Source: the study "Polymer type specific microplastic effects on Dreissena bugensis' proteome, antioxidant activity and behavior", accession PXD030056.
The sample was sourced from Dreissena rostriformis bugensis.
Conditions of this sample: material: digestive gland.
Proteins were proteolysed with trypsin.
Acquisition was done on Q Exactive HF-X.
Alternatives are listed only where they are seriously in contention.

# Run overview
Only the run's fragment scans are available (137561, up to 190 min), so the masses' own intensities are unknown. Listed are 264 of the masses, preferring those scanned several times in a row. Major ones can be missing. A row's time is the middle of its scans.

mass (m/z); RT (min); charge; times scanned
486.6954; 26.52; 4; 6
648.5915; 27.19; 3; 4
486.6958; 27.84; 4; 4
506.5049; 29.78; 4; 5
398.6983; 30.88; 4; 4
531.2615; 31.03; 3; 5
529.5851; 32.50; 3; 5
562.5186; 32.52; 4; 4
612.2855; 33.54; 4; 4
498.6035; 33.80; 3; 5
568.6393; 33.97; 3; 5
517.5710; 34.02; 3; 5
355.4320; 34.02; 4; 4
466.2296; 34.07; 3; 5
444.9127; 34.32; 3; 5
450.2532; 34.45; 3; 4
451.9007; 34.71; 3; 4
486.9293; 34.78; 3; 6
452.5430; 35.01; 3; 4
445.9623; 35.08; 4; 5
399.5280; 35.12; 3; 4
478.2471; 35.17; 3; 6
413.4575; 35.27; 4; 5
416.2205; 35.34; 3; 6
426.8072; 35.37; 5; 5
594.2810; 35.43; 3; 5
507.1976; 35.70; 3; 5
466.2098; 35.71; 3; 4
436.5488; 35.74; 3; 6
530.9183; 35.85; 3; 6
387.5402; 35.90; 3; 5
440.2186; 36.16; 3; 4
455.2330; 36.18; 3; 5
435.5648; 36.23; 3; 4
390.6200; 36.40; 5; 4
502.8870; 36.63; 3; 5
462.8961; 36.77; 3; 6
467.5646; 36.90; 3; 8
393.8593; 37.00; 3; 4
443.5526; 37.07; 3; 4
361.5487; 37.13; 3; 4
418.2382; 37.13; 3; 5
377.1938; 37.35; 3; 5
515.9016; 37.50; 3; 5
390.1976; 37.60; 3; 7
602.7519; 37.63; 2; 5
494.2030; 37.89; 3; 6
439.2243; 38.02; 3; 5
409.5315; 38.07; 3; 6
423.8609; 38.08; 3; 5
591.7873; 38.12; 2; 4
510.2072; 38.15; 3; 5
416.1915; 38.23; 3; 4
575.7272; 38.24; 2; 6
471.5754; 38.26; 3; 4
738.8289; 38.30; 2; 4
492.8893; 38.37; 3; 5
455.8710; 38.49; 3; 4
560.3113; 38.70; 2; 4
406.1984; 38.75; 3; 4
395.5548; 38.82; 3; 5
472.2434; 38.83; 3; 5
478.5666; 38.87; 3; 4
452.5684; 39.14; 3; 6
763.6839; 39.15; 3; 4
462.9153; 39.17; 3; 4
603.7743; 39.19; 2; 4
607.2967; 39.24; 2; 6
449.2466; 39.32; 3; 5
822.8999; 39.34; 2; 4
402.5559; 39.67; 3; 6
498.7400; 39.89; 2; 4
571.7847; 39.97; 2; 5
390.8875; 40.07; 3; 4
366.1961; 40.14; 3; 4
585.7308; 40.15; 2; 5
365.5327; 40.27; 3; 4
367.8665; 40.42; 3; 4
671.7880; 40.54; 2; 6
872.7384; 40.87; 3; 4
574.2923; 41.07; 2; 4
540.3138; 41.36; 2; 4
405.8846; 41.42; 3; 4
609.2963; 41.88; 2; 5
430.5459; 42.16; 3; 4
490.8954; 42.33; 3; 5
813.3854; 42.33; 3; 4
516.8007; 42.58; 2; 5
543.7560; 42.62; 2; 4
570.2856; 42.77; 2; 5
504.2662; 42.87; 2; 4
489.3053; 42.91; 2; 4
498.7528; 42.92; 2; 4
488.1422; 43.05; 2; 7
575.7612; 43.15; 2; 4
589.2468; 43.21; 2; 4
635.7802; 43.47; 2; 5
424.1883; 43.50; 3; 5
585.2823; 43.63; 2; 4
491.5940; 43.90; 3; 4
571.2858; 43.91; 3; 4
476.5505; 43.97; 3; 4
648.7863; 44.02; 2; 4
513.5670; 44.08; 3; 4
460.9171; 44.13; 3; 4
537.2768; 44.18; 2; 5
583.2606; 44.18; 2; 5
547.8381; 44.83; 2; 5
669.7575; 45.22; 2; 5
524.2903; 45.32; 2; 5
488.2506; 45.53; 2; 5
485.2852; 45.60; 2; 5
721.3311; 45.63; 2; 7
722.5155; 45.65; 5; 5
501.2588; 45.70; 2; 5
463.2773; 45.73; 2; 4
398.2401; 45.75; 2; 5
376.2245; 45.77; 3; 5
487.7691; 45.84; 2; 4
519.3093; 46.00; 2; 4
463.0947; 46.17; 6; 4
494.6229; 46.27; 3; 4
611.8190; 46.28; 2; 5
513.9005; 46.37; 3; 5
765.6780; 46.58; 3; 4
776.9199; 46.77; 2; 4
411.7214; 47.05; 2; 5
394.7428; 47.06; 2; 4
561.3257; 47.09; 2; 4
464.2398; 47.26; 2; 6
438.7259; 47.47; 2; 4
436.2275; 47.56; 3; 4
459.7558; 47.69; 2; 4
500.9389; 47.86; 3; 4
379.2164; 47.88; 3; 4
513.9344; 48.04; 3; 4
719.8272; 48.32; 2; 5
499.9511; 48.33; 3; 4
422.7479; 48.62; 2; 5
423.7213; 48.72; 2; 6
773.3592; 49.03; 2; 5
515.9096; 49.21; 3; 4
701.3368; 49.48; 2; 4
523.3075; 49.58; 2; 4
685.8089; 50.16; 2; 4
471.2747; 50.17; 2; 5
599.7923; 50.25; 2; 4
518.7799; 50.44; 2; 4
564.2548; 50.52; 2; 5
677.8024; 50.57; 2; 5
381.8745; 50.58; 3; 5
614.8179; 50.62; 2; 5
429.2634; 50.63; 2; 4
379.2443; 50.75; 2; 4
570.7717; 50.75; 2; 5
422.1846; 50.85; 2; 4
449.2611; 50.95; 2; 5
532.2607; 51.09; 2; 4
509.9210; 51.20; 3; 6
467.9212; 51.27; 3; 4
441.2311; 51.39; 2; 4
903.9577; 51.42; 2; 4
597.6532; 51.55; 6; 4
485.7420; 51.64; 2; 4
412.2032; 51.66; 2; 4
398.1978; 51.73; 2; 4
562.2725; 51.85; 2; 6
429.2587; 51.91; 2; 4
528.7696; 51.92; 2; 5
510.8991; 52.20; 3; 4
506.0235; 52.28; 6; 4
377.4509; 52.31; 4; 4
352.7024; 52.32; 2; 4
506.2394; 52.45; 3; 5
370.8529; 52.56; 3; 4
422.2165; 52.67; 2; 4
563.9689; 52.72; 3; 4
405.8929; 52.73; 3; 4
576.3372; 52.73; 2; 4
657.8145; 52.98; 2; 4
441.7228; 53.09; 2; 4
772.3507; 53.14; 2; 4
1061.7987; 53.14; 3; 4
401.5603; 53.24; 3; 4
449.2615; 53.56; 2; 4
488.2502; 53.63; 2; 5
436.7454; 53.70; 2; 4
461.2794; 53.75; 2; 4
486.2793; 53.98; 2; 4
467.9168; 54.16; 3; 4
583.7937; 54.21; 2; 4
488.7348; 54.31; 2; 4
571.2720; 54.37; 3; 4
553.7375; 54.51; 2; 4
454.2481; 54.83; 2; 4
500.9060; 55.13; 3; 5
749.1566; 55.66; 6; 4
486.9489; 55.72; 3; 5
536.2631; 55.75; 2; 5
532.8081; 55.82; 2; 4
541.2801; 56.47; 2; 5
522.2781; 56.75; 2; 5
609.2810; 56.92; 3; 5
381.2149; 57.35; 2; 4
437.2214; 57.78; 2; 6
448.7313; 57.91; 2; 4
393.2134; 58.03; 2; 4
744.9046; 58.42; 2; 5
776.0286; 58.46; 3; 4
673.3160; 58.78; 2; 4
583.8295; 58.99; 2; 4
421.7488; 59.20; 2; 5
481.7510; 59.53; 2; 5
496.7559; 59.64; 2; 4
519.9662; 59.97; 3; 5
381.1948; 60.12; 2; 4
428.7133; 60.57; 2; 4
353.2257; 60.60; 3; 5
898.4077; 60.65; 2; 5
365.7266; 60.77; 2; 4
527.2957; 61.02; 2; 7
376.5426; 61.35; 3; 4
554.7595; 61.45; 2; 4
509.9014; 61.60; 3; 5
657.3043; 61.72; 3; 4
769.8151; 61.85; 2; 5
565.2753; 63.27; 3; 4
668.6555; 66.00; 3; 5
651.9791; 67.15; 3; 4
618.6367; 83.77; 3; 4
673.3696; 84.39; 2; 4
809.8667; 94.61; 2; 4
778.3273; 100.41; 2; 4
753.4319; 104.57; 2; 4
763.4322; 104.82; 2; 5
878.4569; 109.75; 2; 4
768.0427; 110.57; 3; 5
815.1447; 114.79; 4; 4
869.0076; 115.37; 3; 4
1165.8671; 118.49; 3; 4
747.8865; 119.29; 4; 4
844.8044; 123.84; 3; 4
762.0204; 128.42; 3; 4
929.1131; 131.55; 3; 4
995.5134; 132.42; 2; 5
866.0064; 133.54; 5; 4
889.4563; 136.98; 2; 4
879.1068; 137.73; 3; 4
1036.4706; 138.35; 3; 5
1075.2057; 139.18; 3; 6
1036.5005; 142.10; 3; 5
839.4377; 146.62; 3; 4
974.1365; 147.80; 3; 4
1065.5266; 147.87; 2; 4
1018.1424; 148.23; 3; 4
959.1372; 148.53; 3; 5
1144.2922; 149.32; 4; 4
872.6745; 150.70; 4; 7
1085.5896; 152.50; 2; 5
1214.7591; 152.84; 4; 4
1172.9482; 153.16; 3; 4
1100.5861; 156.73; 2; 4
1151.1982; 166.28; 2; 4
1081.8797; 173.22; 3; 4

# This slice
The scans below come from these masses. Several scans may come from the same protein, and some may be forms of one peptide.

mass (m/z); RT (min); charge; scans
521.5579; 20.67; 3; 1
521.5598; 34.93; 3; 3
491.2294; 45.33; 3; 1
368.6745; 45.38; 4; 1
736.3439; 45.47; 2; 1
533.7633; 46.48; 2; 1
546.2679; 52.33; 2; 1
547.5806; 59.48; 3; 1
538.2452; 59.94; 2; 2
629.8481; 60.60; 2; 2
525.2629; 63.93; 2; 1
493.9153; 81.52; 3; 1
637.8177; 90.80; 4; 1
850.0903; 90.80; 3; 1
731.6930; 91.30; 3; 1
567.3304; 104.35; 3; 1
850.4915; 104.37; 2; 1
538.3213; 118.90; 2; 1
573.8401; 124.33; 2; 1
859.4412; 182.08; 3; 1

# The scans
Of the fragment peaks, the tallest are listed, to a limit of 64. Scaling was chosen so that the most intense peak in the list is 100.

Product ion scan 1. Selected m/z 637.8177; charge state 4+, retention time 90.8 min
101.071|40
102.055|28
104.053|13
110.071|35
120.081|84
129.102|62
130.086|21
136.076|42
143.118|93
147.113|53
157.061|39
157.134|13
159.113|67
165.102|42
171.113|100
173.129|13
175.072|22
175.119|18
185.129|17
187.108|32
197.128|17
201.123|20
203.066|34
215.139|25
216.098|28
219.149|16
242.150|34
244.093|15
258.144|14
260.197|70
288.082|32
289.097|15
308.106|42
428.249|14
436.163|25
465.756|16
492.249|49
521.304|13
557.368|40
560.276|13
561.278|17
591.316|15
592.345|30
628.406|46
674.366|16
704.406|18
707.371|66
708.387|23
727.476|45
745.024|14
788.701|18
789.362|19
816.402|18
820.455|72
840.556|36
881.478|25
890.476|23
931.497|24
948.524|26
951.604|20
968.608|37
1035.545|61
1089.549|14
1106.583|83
Matches:
1. SDENNEFVVVHNGIITNYKDIK (about even, 60%)
Source protein: glutamine--fructose-6-phosphate transaminase (isomerizing) (DPMN_029945, A0A9D4RHL1, Dreissena polymorpha), if the peptide is right
Marked peaks:
120.08 F immonium
260.20 y2
129.10 y1-18
147.11 y1
136.08 Y immonium
110.07 H immonium
203.07 b2
102.06 E immonium
881.48 y7
708.39 y12(2+)
175.07 a2
130.09 y1-17

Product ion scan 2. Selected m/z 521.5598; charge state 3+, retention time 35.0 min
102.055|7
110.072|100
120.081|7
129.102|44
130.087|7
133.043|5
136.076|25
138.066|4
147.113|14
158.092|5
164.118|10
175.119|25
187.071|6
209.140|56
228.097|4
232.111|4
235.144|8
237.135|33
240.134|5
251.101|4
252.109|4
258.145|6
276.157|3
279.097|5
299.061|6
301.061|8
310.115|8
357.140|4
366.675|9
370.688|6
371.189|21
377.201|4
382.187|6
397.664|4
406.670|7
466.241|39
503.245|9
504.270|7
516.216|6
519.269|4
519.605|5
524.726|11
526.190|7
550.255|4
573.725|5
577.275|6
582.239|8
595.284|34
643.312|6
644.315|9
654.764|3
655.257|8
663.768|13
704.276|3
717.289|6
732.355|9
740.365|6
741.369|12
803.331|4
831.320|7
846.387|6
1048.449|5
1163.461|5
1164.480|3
Matches: no confident match

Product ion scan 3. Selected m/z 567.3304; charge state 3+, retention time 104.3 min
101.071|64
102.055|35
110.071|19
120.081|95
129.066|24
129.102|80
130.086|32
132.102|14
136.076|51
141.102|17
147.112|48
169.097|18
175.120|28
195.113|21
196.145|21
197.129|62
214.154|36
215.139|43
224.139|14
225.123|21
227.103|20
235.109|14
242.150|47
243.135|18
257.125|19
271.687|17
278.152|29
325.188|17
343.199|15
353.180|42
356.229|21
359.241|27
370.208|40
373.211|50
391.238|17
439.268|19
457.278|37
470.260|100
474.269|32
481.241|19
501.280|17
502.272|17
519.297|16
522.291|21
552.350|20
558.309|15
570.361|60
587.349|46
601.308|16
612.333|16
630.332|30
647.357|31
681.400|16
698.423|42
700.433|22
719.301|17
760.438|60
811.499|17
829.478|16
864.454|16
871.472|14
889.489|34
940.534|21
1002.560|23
Matches:
1. KVQTIQLELQQIMK (almost certain, 99%)
Source protein: glutamine--fructose-6-phosphate transaminase (isomerizing) (DPMN_029945, A0A9D4RHL1, Dreissena polymorpha)
Marked peaks:
129.10 y1-18
101.07 Q immonium
570.36 b5
760.44 y6
147.11 y1
698.42 b6
370.21 int LQQ
457.28 b4
102.06 E immonium
889.49 y7
130.09 y1-17
647.36 y5
630.33 y5-17
278.15 y2
1002.56 y8
940.53 b8
356.23 b3
552.35 b5-18
439.27 b4-18
502.27 y4-17
325.19 int QTI-18
391.24 y3
811.50 b7
681.40 b6-17
519.30 y4
343.20 int QTI
871.47 y7-18

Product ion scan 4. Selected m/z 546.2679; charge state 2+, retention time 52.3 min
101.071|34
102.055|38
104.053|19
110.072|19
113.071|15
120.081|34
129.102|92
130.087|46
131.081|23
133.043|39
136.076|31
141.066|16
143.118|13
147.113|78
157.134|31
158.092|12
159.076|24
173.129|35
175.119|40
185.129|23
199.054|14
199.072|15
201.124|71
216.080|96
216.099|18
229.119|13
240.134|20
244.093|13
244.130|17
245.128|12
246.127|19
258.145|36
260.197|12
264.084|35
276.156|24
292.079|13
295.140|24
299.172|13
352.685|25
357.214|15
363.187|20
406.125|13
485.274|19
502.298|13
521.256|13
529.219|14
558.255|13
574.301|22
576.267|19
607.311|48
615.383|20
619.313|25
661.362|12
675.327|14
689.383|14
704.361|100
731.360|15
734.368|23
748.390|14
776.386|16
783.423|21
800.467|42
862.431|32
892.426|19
Matches:
1. C[+57.0215]MNALQQVK (almost certain, 99%)
Source protein: glutamine--fructose-6-phosphate transaminase (isomerizing) (DPMN_029945, A0A9D4RHL1, Dreissena polymorpha)
Marked peaks:
129.10 y1-18
147.11 y1
130.09 y1-17
800.47 y7
133.04 a1
264.08 a2
101.07 Q immonium
615.38 y5
485.27 y4-17
104.05 M immonium
357.21 y3-17
292.08 b2
299.17 int NAL
406.13 b3
502.30 y4

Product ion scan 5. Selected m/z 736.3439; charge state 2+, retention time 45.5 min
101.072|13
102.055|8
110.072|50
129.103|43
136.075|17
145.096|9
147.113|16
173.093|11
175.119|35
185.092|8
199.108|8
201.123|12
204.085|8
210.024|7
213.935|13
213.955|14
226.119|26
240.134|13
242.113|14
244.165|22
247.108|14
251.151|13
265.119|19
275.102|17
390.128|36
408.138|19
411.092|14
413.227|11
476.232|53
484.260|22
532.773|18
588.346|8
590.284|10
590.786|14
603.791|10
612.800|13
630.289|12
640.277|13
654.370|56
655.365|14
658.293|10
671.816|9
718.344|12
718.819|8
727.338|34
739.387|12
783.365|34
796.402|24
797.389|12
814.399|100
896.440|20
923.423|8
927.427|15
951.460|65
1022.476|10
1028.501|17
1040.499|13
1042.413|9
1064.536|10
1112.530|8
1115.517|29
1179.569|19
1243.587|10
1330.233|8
Matches:
1. EYDIHC[+57.0215]GIAHTR (almost certain, 99%)
Source protein: glutamine--fructose-6-phosphate transaminase (isomerizing) (DPMN_029945, A0A9D4RHL1, Dreissena polymorpha)
Marked peaks:
814.40 y7
951.46 y8
654.37 y6
476.23 y8(2+)
110.07 H immonium
390.13 b3-18
175.12 y1
727.34 prec-18(2+)
796.40 y7-18
484.26 y4
265.12 a2
1179.57 y10
408.14 b3
532.77 y9(2+)
275.10 b2-18
136.08 Y immonium
590.79 y10(2+) M+1
251.15 int IH
640.28 b5-18
630.29 a5
413.23 y3
1064.54 y9
658.29 b5
590.28 y10(2+)
671.82 y11(2+)
102.06 a1

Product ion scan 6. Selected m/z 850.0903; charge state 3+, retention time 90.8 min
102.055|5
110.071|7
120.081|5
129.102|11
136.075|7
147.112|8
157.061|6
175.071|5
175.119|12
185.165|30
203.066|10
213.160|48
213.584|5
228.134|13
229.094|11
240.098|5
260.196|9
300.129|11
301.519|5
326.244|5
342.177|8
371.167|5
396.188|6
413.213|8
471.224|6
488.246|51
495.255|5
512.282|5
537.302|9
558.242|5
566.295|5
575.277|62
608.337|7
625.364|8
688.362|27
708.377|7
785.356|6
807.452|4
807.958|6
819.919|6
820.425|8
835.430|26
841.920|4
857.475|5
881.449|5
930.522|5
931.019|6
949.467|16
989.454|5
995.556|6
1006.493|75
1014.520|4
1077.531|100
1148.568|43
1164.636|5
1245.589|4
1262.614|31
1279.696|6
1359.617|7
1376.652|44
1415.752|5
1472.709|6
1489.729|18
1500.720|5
Matches:
1. SDENNEFVVVHNGIITNYKDIK (highly likely, 90%)
Source protein: glutamine--fructose-6-phosphate transaminase (isomerizing) (DPMN_029945, A0A9D4RHL1, Dreissena polymorpha)
Marked peaks:
129.10 y1-18
203.07 b2
260.20 y2
147.11 y1
708.38 y12(2+)
110.07 H immonium
136.08 Y immonium
931.02 y16(2+) M+1
807.96 y14(2+) M+1
102.06 E immonium
120.08 F immonium
1415.75 y12
930.52 y16(2+)
175.07 a2
807.45 y14(2+)

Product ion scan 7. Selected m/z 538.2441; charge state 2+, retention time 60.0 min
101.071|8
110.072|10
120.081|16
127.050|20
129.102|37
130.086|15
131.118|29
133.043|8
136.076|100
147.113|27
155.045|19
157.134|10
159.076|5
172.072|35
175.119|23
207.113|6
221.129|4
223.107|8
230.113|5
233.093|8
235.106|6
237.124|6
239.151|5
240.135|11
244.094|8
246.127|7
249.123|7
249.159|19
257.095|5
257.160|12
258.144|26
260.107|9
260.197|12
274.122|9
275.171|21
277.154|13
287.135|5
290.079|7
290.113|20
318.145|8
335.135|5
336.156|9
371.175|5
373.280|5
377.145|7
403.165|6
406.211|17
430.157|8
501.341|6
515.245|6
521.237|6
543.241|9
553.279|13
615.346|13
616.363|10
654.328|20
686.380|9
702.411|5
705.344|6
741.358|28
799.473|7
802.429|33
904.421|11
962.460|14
Matches:
1. GNYSTFMQK (highly likely, 90%)
Source protein: glutamine--fructose-6-phosphate transaminase (isomerizing) (DPMN_029945, A0A9D4RHL1, Dreissena polymorpha)
Marked peaks:
136.08 Y immonium
129.10 y1-18
172.07 b2
741.36 y6
147.11 y1
258.14 y2-17
275.17 y2
654.33 y5
155.05 b2-17
406.21 y3
120.08 F immonium
130.09 y1-17
553.28 y4
257.16 y2-18
904.42 y7
336.16 int STF
260.11 int MQ
101.07 Q immonium
318.15 int STF-18
249.12 int TF
335.14 b3
221.13 int TF-28

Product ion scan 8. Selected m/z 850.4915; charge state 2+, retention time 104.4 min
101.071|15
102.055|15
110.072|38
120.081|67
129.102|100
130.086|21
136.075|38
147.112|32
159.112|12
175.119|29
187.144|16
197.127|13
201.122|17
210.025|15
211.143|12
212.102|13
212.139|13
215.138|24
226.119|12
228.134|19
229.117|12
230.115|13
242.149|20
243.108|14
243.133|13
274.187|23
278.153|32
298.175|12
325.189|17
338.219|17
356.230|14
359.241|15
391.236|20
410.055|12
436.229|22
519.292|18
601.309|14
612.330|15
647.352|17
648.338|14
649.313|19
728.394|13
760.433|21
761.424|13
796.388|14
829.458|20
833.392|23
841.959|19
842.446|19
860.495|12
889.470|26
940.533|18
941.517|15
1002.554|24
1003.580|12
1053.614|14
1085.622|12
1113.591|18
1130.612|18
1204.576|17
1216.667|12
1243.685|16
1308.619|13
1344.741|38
The same neutral mass as scan 3, at another charge and at about the same time. Recurring here: scan 3's y1, y2, y3, y4, y5, y6, y7 and y8.
Matches:
1. KVQTIQLELQQIMK (almost certain, 99%)
Source protein: glutamine--fructose-6-phosphate transaminase (isomerizing) (DPMN_029945, A0A9D4RHL1, Dreissena polymorpha)
Marked peaks:
129.10 y1-18
1344.74 y11
278.15 y2
147.11 y1
889.47 y7
1002.55 y8
436.23 y7-18(2+)
760.43 y6
130.09 y1-17
391.24 y3
841.96 prec-17(2+)
1130.61 y9
940.53 b8
519.29 y4
1113.59 y9-17
338.22 b3-18
647.35 y5
1243.69 y10
101.07 Q immonium
102.06 E immonium
356.23 b3
1053.61 b9
728.39 y12-17(2+)
211.14 b2-17

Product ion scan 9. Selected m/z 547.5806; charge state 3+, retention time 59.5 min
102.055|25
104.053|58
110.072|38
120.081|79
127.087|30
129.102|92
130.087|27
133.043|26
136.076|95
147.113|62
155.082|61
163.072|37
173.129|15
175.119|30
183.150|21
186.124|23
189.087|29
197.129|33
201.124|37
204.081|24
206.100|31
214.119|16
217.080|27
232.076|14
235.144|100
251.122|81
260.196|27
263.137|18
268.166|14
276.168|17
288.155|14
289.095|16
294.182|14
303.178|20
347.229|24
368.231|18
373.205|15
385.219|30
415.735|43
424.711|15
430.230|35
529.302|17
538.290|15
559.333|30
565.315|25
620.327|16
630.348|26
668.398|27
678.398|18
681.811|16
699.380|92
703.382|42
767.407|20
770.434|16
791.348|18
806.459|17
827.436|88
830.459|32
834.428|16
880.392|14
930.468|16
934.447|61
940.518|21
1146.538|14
Matches:
1. MFSESEYHTVGPEK (almost certain, 99%)
Source protein: glutamine--fructose-6-phosphate transaminase (isomerizing) (DPMN_029945, A0A9D4RHL1, Dreissena polymorpha)
Marked peaks:
136.08 Y immonium
129.10 y1-18
251.12 a2
120.08 F immonium
147.11 y1
104.05 M immonium
110.07 H immonium
430.23 y4
130.09 y1-17
630.35 y6
102.06 E immonium
767.41 y7
529.30 y5
930.47 y8
681.81 y12(2+)
373.21 y3
1146.54 y10

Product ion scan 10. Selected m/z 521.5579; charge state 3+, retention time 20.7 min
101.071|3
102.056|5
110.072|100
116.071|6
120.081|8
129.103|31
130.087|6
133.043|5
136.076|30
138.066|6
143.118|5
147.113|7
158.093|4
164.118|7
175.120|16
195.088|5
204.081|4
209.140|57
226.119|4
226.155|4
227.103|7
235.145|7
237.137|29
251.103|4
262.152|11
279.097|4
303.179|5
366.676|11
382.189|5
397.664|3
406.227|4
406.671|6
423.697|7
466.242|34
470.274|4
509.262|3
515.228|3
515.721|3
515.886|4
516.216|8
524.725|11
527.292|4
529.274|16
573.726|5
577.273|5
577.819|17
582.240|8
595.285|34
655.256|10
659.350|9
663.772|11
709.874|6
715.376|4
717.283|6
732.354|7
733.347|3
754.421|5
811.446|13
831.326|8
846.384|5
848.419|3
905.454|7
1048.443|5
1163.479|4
Matches: no reliable match

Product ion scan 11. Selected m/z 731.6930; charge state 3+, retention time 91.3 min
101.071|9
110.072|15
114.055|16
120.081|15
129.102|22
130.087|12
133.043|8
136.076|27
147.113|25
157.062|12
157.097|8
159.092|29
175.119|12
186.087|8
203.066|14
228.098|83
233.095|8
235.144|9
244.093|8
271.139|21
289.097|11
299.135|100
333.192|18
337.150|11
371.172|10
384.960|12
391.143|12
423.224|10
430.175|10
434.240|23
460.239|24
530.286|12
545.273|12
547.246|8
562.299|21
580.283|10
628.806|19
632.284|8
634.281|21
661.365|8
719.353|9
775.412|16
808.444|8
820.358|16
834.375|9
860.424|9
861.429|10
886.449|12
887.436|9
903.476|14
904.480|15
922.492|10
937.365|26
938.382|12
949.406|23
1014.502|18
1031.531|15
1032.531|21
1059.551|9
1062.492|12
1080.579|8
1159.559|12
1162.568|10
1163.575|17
Matches:
1. SDENNEFVVVHNGIITNYK as its M+1 isotope (highly likely, 85%)
Source protein: glutamine--fructose-6-phosphate transaminase (isomerizing) (DPMN_029945, A0A9D4RHL1, Dreissena polymorpha)
Marked peaks:
136.08 Y immonium
147.11 y1
129.10 y1-18
110.07 H immonium
120.08 F immonium
904.48 y8-18
203.07 b2
530.29 y9(2+)
130.09 y1-17
922.49 y8
1059.55 y9
808.44 y7

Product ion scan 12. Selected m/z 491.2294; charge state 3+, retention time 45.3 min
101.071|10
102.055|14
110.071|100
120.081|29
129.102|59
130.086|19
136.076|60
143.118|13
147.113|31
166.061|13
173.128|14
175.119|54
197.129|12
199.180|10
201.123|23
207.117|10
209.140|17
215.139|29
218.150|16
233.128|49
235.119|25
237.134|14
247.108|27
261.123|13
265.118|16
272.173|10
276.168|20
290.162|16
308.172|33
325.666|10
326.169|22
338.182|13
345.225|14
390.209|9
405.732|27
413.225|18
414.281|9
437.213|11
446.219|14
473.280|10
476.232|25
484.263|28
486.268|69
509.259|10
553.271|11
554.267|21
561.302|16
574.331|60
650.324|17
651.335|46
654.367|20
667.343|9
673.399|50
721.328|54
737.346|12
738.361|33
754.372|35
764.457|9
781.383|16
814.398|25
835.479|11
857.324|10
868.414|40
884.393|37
Same neutral mass as scan 5, at another charge and at about the same time. Recurring here: that scan's y1, y3, y4, y6, y7 and y8(2+).
Matches:
1. EYDIHC[+57.0215]GIAHTR (almost certain, 99%)
Source protein: glutamine--fructose-6-phosphate transaminase (isomerizing) (DPMN_029945, A0A9D4RHL1, Dreissena polymorpha)
Marked peaks:
110.07 H immonium
136.08 Y immonium
175.12 y1
484.26 y4
814.40 y7
476.23 y8(2+)
654.37 y6
276.17 y2
413.23 y3
265.12 a2
102.06 a1
857.32 b7-18
207.12 y3(2+)

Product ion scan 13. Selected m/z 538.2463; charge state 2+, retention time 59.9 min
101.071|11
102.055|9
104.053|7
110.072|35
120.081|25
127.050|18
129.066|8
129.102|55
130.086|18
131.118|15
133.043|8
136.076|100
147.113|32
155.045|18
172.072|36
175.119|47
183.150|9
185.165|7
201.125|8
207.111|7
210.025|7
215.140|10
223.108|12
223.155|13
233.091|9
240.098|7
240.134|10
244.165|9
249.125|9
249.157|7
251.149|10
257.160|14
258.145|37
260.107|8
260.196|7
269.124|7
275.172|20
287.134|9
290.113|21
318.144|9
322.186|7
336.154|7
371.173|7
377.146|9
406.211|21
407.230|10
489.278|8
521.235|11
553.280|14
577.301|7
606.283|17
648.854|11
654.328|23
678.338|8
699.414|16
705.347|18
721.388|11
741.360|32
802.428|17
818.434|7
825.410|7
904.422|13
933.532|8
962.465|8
Same precursor as scan 7 and at about the same time. The peaks in common include that scan's b2, y1, y2, y3, y4, y5, y6 and y7.
Matches:
1. GNYSTFMQK (almost certain, 99%)
Source protein: glutamine--fructose-6-phosphate transaminase (isomerizing) (DPMN_029945, A0A9D4RHL1, Dreissena polymorpha)
Marked peaks:
136.08 Y immonium
129.10 y1-18
258.15 y2-17
172.07 b2
741.36 y6
147.11 y1
120.08 F immonium
654.33 y5
406.21 y3
275.17 y2
130.09 y1-17
155.05 b2-17
553.28 y4
257.16 y2-18
904.42 y7
101.07 Q immonium
318.14 int STF-18
104.05 M immonium
336.15 int STF

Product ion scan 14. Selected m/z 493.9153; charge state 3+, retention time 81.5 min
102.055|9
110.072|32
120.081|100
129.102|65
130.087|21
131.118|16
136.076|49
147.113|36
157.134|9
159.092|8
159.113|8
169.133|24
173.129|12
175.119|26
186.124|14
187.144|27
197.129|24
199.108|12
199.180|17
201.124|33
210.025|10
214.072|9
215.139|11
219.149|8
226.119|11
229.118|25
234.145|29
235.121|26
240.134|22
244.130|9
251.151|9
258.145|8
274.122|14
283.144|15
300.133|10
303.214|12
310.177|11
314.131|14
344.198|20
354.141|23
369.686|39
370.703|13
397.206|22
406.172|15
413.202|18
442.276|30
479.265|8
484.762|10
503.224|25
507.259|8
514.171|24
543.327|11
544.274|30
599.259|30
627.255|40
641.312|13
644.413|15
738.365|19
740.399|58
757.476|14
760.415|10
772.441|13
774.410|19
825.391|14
Matches:
1. LC[+57.0215]TDHIPVFYSK (almost certain, 99%)
Source protein: glutamine--fructose-6-phosphate transaminase (isomerizing) (DPMN_029945, A0A9D4RHL1, Dreissena polymorpha)
Marked peaks:
120.08 F immonium
129.10 y1-18
740.40 y6
136.08 Y immonium
627.26 b5
147.11 y1
110.07 H immonium
544.27 y4
599.26 a5
234.15 y2
514.17 int C[+57.0215]TDH
354.14 int TDH
397.21 y3
130.09 y1-17
344.20 int PVF
314.13 b5(2+)
274.12 b2
370.70 y6(2+)
199.11 y3(2+)
507.26 int PVFY

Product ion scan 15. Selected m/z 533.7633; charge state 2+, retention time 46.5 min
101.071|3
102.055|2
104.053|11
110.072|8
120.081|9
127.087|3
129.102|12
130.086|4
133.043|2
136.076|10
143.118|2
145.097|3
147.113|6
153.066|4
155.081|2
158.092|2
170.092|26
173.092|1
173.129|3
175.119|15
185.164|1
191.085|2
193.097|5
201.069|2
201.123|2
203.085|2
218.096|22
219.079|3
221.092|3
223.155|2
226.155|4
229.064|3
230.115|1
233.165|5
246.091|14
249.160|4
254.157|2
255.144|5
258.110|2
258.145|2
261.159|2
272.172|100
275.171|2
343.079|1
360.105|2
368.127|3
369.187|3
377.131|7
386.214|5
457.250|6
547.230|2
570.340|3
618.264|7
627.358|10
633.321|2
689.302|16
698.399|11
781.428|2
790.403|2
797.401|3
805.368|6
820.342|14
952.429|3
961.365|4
Matches:
1. GYM[+15.9949]AGLAPNR as its M+1 isotope (highly likely, 95%)
Source protein: glutamine--fructose-6-phosphate transaminase (isomerizing) (DPMN_029945, A0A9D4RHL1, Dreissena polymorpha)
Marked peaks:
175.12 y1
698.40 y7
104.05 M immonium
136.08 Y immonium
627.36 y6
457.25 y4
386.21 y3
193.10 a2
221.09 b2
369.19 y3-17
570.34 y5
368.13 b3
781.43 y8-64
203.09 b2-18
158.09 y1-17

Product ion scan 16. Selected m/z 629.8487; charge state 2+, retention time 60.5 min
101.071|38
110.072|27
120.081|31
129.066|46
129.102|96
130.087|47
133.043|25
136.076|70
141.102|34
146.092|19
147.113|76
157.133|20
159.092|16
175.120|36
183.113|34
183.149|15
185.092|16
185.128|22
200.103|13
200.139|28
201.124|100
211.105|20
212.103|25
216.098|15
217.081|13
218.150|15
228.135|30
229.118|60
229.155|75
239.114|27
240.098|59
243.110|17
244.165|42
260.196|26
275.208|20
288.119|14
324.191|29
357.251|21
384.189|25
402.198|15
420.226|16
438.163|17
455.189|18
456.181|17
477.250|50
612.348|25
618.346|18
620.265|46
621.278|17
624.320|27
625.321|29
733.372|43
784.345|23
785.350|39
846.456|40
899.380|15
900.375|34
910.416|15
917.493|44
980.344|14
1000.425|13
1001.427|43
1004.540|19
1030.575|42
Matches:
1. EVLAIDDEVKK (almost certain, 99%)
Source protein: glutamine--fructose-6-phosphate transaminase (isomerizing) (DPMN_029945, A0A9D4RHL1, Dreissena polymorpha)
Marked peaks:
201.12 a2
129.10 y1-18
147.11 y1
229.12 b2
130.09 y1-17
917.49 y8
733.37 y6
1030.58 y9
846.46 y7
324.19 b3-18
357.25 y3-17
275.21 y2
211.11 b2-18
618.35 y5

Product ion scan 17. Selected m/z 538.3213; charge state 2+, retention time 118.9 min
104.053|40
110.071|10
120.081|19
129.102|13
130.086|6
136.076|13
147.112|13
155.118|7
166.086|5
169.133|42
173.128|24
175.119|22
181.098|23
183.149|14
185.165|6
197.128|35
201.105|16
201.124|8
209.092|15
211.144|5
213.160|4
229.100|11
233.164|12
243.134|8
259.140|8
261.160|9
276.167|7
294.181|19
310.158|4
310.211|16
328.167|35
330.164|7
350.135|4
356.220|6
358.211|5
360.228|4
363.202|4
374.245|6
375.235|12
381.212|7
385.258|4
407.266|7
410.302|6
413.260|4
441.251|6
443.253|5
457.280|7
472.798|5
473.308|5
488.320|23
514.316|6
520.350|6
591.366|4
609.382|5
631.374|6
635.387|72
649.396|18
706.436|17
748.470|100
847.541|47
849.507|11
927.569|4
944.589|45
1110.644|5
Matches:
1. MPVLFIVTR (almost certain, 99%)
Source protein: glutamine--fructose-6-phosphate transaminase (isomerizing) (DPMN_029945, A0A9D4RHL1, Dreissena polymorpha)
Marked peaks:
748.47 y6
635.39 y5
847.54 y7
944.59 y8
169.13 int PV-28
104.05 M immonium
197.13 int PV
328.17 b3
173.13 int VT-28
488.32 y4
175.12 y1
120.08 F immonium
310.21 int PVL
201.11 a2
375.24 y3
233.16 int LF-28
229.10 b2
261.16 int LF
201.12 int VT
259.14 y2-17
276.17 y2
457.28 int PVLF
185.17 int VL-28
374.25 int LFI
441.25 b4
473.31 int VLFI
472.80 y8(2+)
358.21 y3-17
360.23 int VLF
213.16 int VL
413.26 a4
310.16 b3-18
927.57 y8-17

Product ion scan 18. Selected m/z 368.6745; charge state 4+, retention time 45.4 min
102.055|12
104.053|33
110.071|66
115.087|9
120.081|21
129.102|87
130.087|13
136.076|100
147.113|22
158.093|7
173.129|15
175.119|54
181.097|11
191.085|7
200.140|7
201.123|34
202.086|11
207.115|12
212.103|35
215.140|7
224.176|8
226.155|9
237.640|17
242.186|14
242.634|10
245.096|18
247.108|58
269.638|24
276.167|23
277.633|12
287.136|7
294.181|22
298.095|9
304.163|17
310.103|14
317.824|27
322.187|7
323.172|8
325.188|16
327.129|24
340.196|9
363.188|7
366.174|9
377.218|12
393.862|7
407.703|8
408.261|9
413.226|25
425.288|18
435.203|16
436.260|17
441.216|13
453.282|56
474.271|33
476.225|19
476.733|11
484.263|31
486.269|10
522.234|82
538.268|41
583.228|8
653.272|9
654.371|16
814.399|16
The same neutral mass as scan 12, in a different charge state and at about the same time. Shared peaks include that scan's y1, y2, y3, y3(2+), y4, y6 and y7.
Matches:
1. EYDIHC[+57.0215]GIAHTR (almost certain, 99%)
Source protein: glutamine--fructose-6-phosphate transaminase (isomerizing) (DPMN_029945, A0A9D4RHL1, Dreissena polymorpha)
Marked peaks:
136.08 Y immonium
110.07 H immonium
175.12 y1
484.26 y4
317.82 y8(3+)
413.23 y3
276.17 y2
814.40 y7
654.37 y6
102.06 a1
207.12 y3(2+)
242.63 y4(2+)
366.17 int DIH
407.70 y7(2+)
158.09 y1-17
322.19 int IAH
393.86 y10(3+)

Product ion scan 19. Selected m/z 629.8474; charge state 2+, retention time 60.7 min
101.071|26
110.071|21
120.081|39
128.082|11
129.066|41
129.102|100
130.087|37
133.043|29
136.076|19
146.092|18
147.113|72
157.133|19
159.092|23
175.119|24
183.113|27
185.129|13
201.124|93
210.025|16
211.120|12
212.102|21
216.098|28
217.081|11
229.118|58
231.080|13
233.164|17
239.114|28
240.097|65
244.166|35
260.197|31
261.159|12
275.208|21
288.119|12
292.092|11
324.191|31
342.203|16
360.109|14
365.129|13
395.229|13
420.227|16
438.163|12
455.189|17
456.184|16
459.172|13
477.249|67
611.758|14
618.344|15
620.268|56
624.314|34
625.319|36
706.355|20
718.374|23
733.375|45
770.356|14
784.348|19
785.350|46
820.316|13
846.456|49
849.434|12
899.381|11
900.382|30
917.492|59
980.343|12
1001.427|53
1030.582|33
Same precursor as scan 16 and at about the same time. Recurring here: scan 16's b2, y1, y2, y5, y6, y7, y8 and y9.
Matches:
1. EVLAIDDEVKK (almost certain, 99%)
Source protein: glutamine--fructose-6-phosphate transaminase (isomerizing) (DPMN_029945, A0A9D4RHL1, Dreissena polymorpha)
Marked peaks:
129.10 y1-18
201.12 a2
147.11 y1
917.49 y8
229.12 b2
846.46 y7
733.38 y6
130.09 y1-17
1030.58 y9
324.19 b3-18
275.21 y2
342.20 b3
618.34 y5
459.17 int DDEV
395.23 b4-18

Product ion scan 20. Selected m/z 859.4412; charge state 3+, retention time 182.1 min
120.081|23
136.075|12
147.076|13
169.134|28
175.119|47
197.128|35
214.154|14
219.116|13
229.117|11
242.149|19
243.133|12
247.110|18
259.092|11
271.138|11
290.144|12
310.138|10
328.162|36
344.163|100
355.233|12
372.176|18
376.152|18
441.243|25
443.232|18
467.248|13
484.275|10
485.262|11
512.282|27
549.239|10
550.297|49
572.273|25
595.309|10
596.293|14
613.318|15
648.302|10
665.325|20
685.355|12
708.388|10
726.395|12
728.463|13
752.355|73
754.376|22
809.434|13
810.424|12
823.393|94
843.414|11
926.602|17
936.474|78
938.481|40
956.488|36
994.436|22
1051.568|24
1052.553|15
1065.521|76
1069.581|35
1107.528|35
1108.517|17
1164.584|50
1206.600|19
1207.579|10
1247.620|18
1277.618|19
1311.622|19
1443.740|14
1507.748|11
Matches:
1. QLLEELTELPVM[+15.9949]VELASDFLDR (almost certain, 99%)
Source protein: glutamine--fructose-6-phosphate transaminase (isomerizing) (DPMN_029945, A0A9D4RHL1, Dreissena polymorpha)
Marked peaks:
344.16 int PVM[+15.9949]
823.39 y7
936.47 y8
1065.52 y9
752.36 y6
1164.58 y10
550.30 y4
175.12 y1
938.48 b8-18
956.49 b8
1069.58 b9
197.13 int PV
169.13 int PV-28
572.27 int PVM[+15.9949]VE
1051.57 b9-18
120.08 F immonium
754.38 y13(2+)
665.33 y5
1311.62 y11
242.15 b2
376.15 int M[+15.9949]VE
372.18 int LEE
1247.62 y11-64
443.23 int PVM[+15.9949]V
247.11 int VM[+15.9949]
613.32 b5
1052.55 b9-17
596.29 b5-17
1443.74 y13-64
214.15 a2
809.43 b7-18
467.25 b4-17
219.12 int VM[+15.9949]-28
685.36 int PVM[+15.9949]VEL
290.14 y2
243.13 int LE
726.40 b6
810.42 b7-17
355.23 b3
229.12 int VE
259.09 int EE
1507.75 y13
485.26 int LLEE
484.28 b4
708.39 b6-18
648.30 y5-17
595.31 b5-18

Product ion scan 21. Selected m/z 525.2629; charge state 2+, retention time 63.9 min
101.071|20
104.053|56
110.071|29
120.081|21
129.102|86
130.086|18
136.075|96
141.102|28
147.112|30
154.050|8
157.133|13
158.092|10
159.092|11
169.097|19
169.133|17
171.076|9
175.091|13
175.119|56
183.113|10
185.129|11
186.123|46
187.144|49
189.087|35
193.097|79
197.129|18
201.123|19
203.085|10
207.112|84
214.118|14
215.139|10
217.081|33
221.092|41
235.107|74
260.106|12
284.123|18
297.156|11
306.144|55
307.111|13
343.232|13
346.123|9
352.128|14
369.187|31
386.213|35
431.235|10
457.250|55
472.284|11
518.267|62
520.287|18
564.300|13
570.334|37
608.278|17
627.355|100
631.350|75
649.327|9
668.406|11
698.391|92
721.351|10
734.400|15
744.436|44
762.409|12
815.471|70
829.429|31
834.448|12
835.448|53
Matches:
1. GYMAGLAPNR (almost certain, 99%)
Source protein: glutamine--fructose-6-phosphate transaminase (isomerizing) (DPMN_029945, A0A9D4RHL1, Dreissena polymorpha)
Marked peaks:
627.36 y6
136.08 Y immonium
698.39 y7
193.10 a2
104.05 M immonium
175.12 y1
457.25 y4
221.09 b2
570.33 y5
386.21 y3
369.19 y3-17
829.43 y8
352.13 b3
260.11 int MAG
158.09 y1-17

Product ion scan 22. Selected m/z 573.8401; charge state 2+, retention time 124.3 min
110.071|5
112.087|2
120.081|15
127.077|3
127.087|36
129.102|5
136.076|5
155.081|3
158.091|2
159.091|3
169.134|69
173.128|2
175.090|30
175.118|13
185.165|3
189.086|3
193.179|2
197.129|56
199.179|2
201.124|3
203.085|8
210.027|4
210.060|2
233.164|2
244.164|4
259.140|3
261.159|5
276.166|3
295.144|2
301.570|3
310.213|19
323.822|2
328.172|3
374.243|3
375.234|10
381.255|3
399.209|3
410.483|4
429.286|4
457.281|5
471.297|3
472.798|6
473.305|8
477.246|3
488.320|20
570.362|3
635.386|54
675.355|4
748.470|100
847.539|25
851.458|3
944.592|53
Relative to scan 17, this peptide measures about 71.04 Da heavier. The peaks in common include scan 17's y2, y3, y4, y5, y6, y7, y8 and y8(2+). Shifted by that mass: scan 17's b3 to 399.21 (b4 here).
Matches:
1. AMPVLFIVTR (almost certain, 99%)
Source protein: glutamine--fructose-6-phosphate transaminase (isomerizing) (DPMN_029945, A0A9D4RHL1, Dreissena polymorpha)
Marked peaks:
748.47 y6
169.13 int PV-28
197.13 int PV
635.39 y5
944.59 y8
175.09 a2
847.54 y7
488.32 y4
310.21 int PVL
120.08 F immonium
175.12 y1
375.23 y3
203.09 b2
472.80 y8(2+)
261.16 int LF
457.28 int PVLF
570.36 int PVLFI
201.12 int VT
374.24 int LFI
276.17 y2
259.14 y2-17
399.21 b4
471.30 y4-17
158.09 y1-17
233.16 int LF-28
173.13 int VT-28
112.09 R-17 immonium

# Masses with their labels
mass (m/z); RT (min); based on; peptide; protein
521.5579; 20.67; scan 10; not assigned; -
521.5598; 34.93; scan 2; not assigned; -
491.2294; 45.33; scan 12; EYDIHC[+57.0215]GIAHTR; glutamine--fructose-6-phosphate transaminase (isomerizing) (A0A9D4RHL1)
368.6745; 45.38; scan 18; EYDIHC[+57.0215]GIAHTR; glutamine--fructose-6-phosphate transaminase (isomerizing) (A0A9D4RHL1)
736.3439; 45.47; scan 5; EYDIHC[+57.0215]GIAHTR; glutamine--fructose-6-phosphate transaminase (isomerizing) (A0A9D4RHL1)
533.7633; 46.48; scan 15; GYM[+15.9949]AGLAPNR as its M+1 isotope; glutamine--fructose-6-phosphate transaminase (isomerizing) (A0A9D4RHL1)
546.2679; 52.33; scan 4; C[+57.0215]MNALQQVK; glutamine--fructose-6-phosphate transaminase (isomerizing) (A0A9D4RHL1)
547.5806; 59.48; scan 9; MFSESEYHTVGPEK; glutamine--fructose-6-phosphate transaminase (isomerizing) (A0A9D4RHL1)
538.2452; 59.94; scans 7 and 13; GNYSTFMQK; glutamine--fructose-6-phosphate transaminase (isomerizing) (A0A9D4RHL1)
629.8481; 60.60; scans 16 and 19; EVLAIDDEVKK; glutamine--fructose-6-phosphate transaminase (isomerizing) (A0A9D4RHL1)
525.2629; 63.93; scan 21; GYMAGLAPNR; glutamine--fructose-6-phosphate transaminase (isomerizing) (A0A9D4RHL1)
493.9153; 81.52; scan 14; LC[+57.0215]TDHIPVFYSK; glutamine--fructose-6-phosphate transaminase (isomerizing) (A0A9D4RHL1)
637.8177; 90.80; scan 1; SDENNEFVVVHNGIITNYKDIK (uncertain); glutamine--fructose-6-phosphate transaminase (isomerizing) (A0A9D4RHL1), if the peptide is right
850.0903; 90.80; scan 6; SDENNEFVVVHNGIITNYKDIK; glutamine--fructose-6-phosphate transaminase (isomerizing) (A0A9D4RHL1)
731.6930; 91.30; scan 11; SDENNEFVVVHNGIITNYK as its M+1 isotope; glutamine--fructose-6-phosphate transaminase (isomerizing) (A0A9D4RHL1)
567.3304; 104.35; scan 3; KVQTIQLELQQIMK; glutamine--fructose-6-phosphate transaminase (isomerizing) (A0A9D4RHL1)
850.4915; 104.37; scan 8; KVQTIQLELQQIMK; glutamine--fructose-6-phosphate transaminase (isomerizing) (A0A9D4RHL1)
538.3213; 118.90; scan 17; MPVLFIVTR; glutamine--fructose-6-phosphate transaminase (isomerizing) (A0A9D4RHL1)
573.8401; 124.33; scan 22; AMPVLFIVTR; glutamine--fructose-6-phosphate transaminase (isomerizing) (A0A9D4RHL1)
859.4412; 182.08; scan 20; QLLEELTELPVM[+15.9949]VELASDFLDR; glutamine--fructose-6-phosphate transaminase (isomerizing) (A0A9D4RHL1)

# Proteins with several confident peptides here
- Scans 3, 4, 5, 6, 7, 8, 9, 11, 12, 13, 14, 15, 16, 17, 18, 19, 20, 21 and 22: 13 peptides of glutamine--fructose-6-phosphate transaminase (isomerizing) (DPMN_029945, A0A9D4RHL1, Dreissena polymorpha). These scans cover residues 42-53, 70-91, 174-185, 200-223, 288-310, 369-390, 502-512, 569-578 and 585-593 of its 663 residues. Scan 1 may belong here too.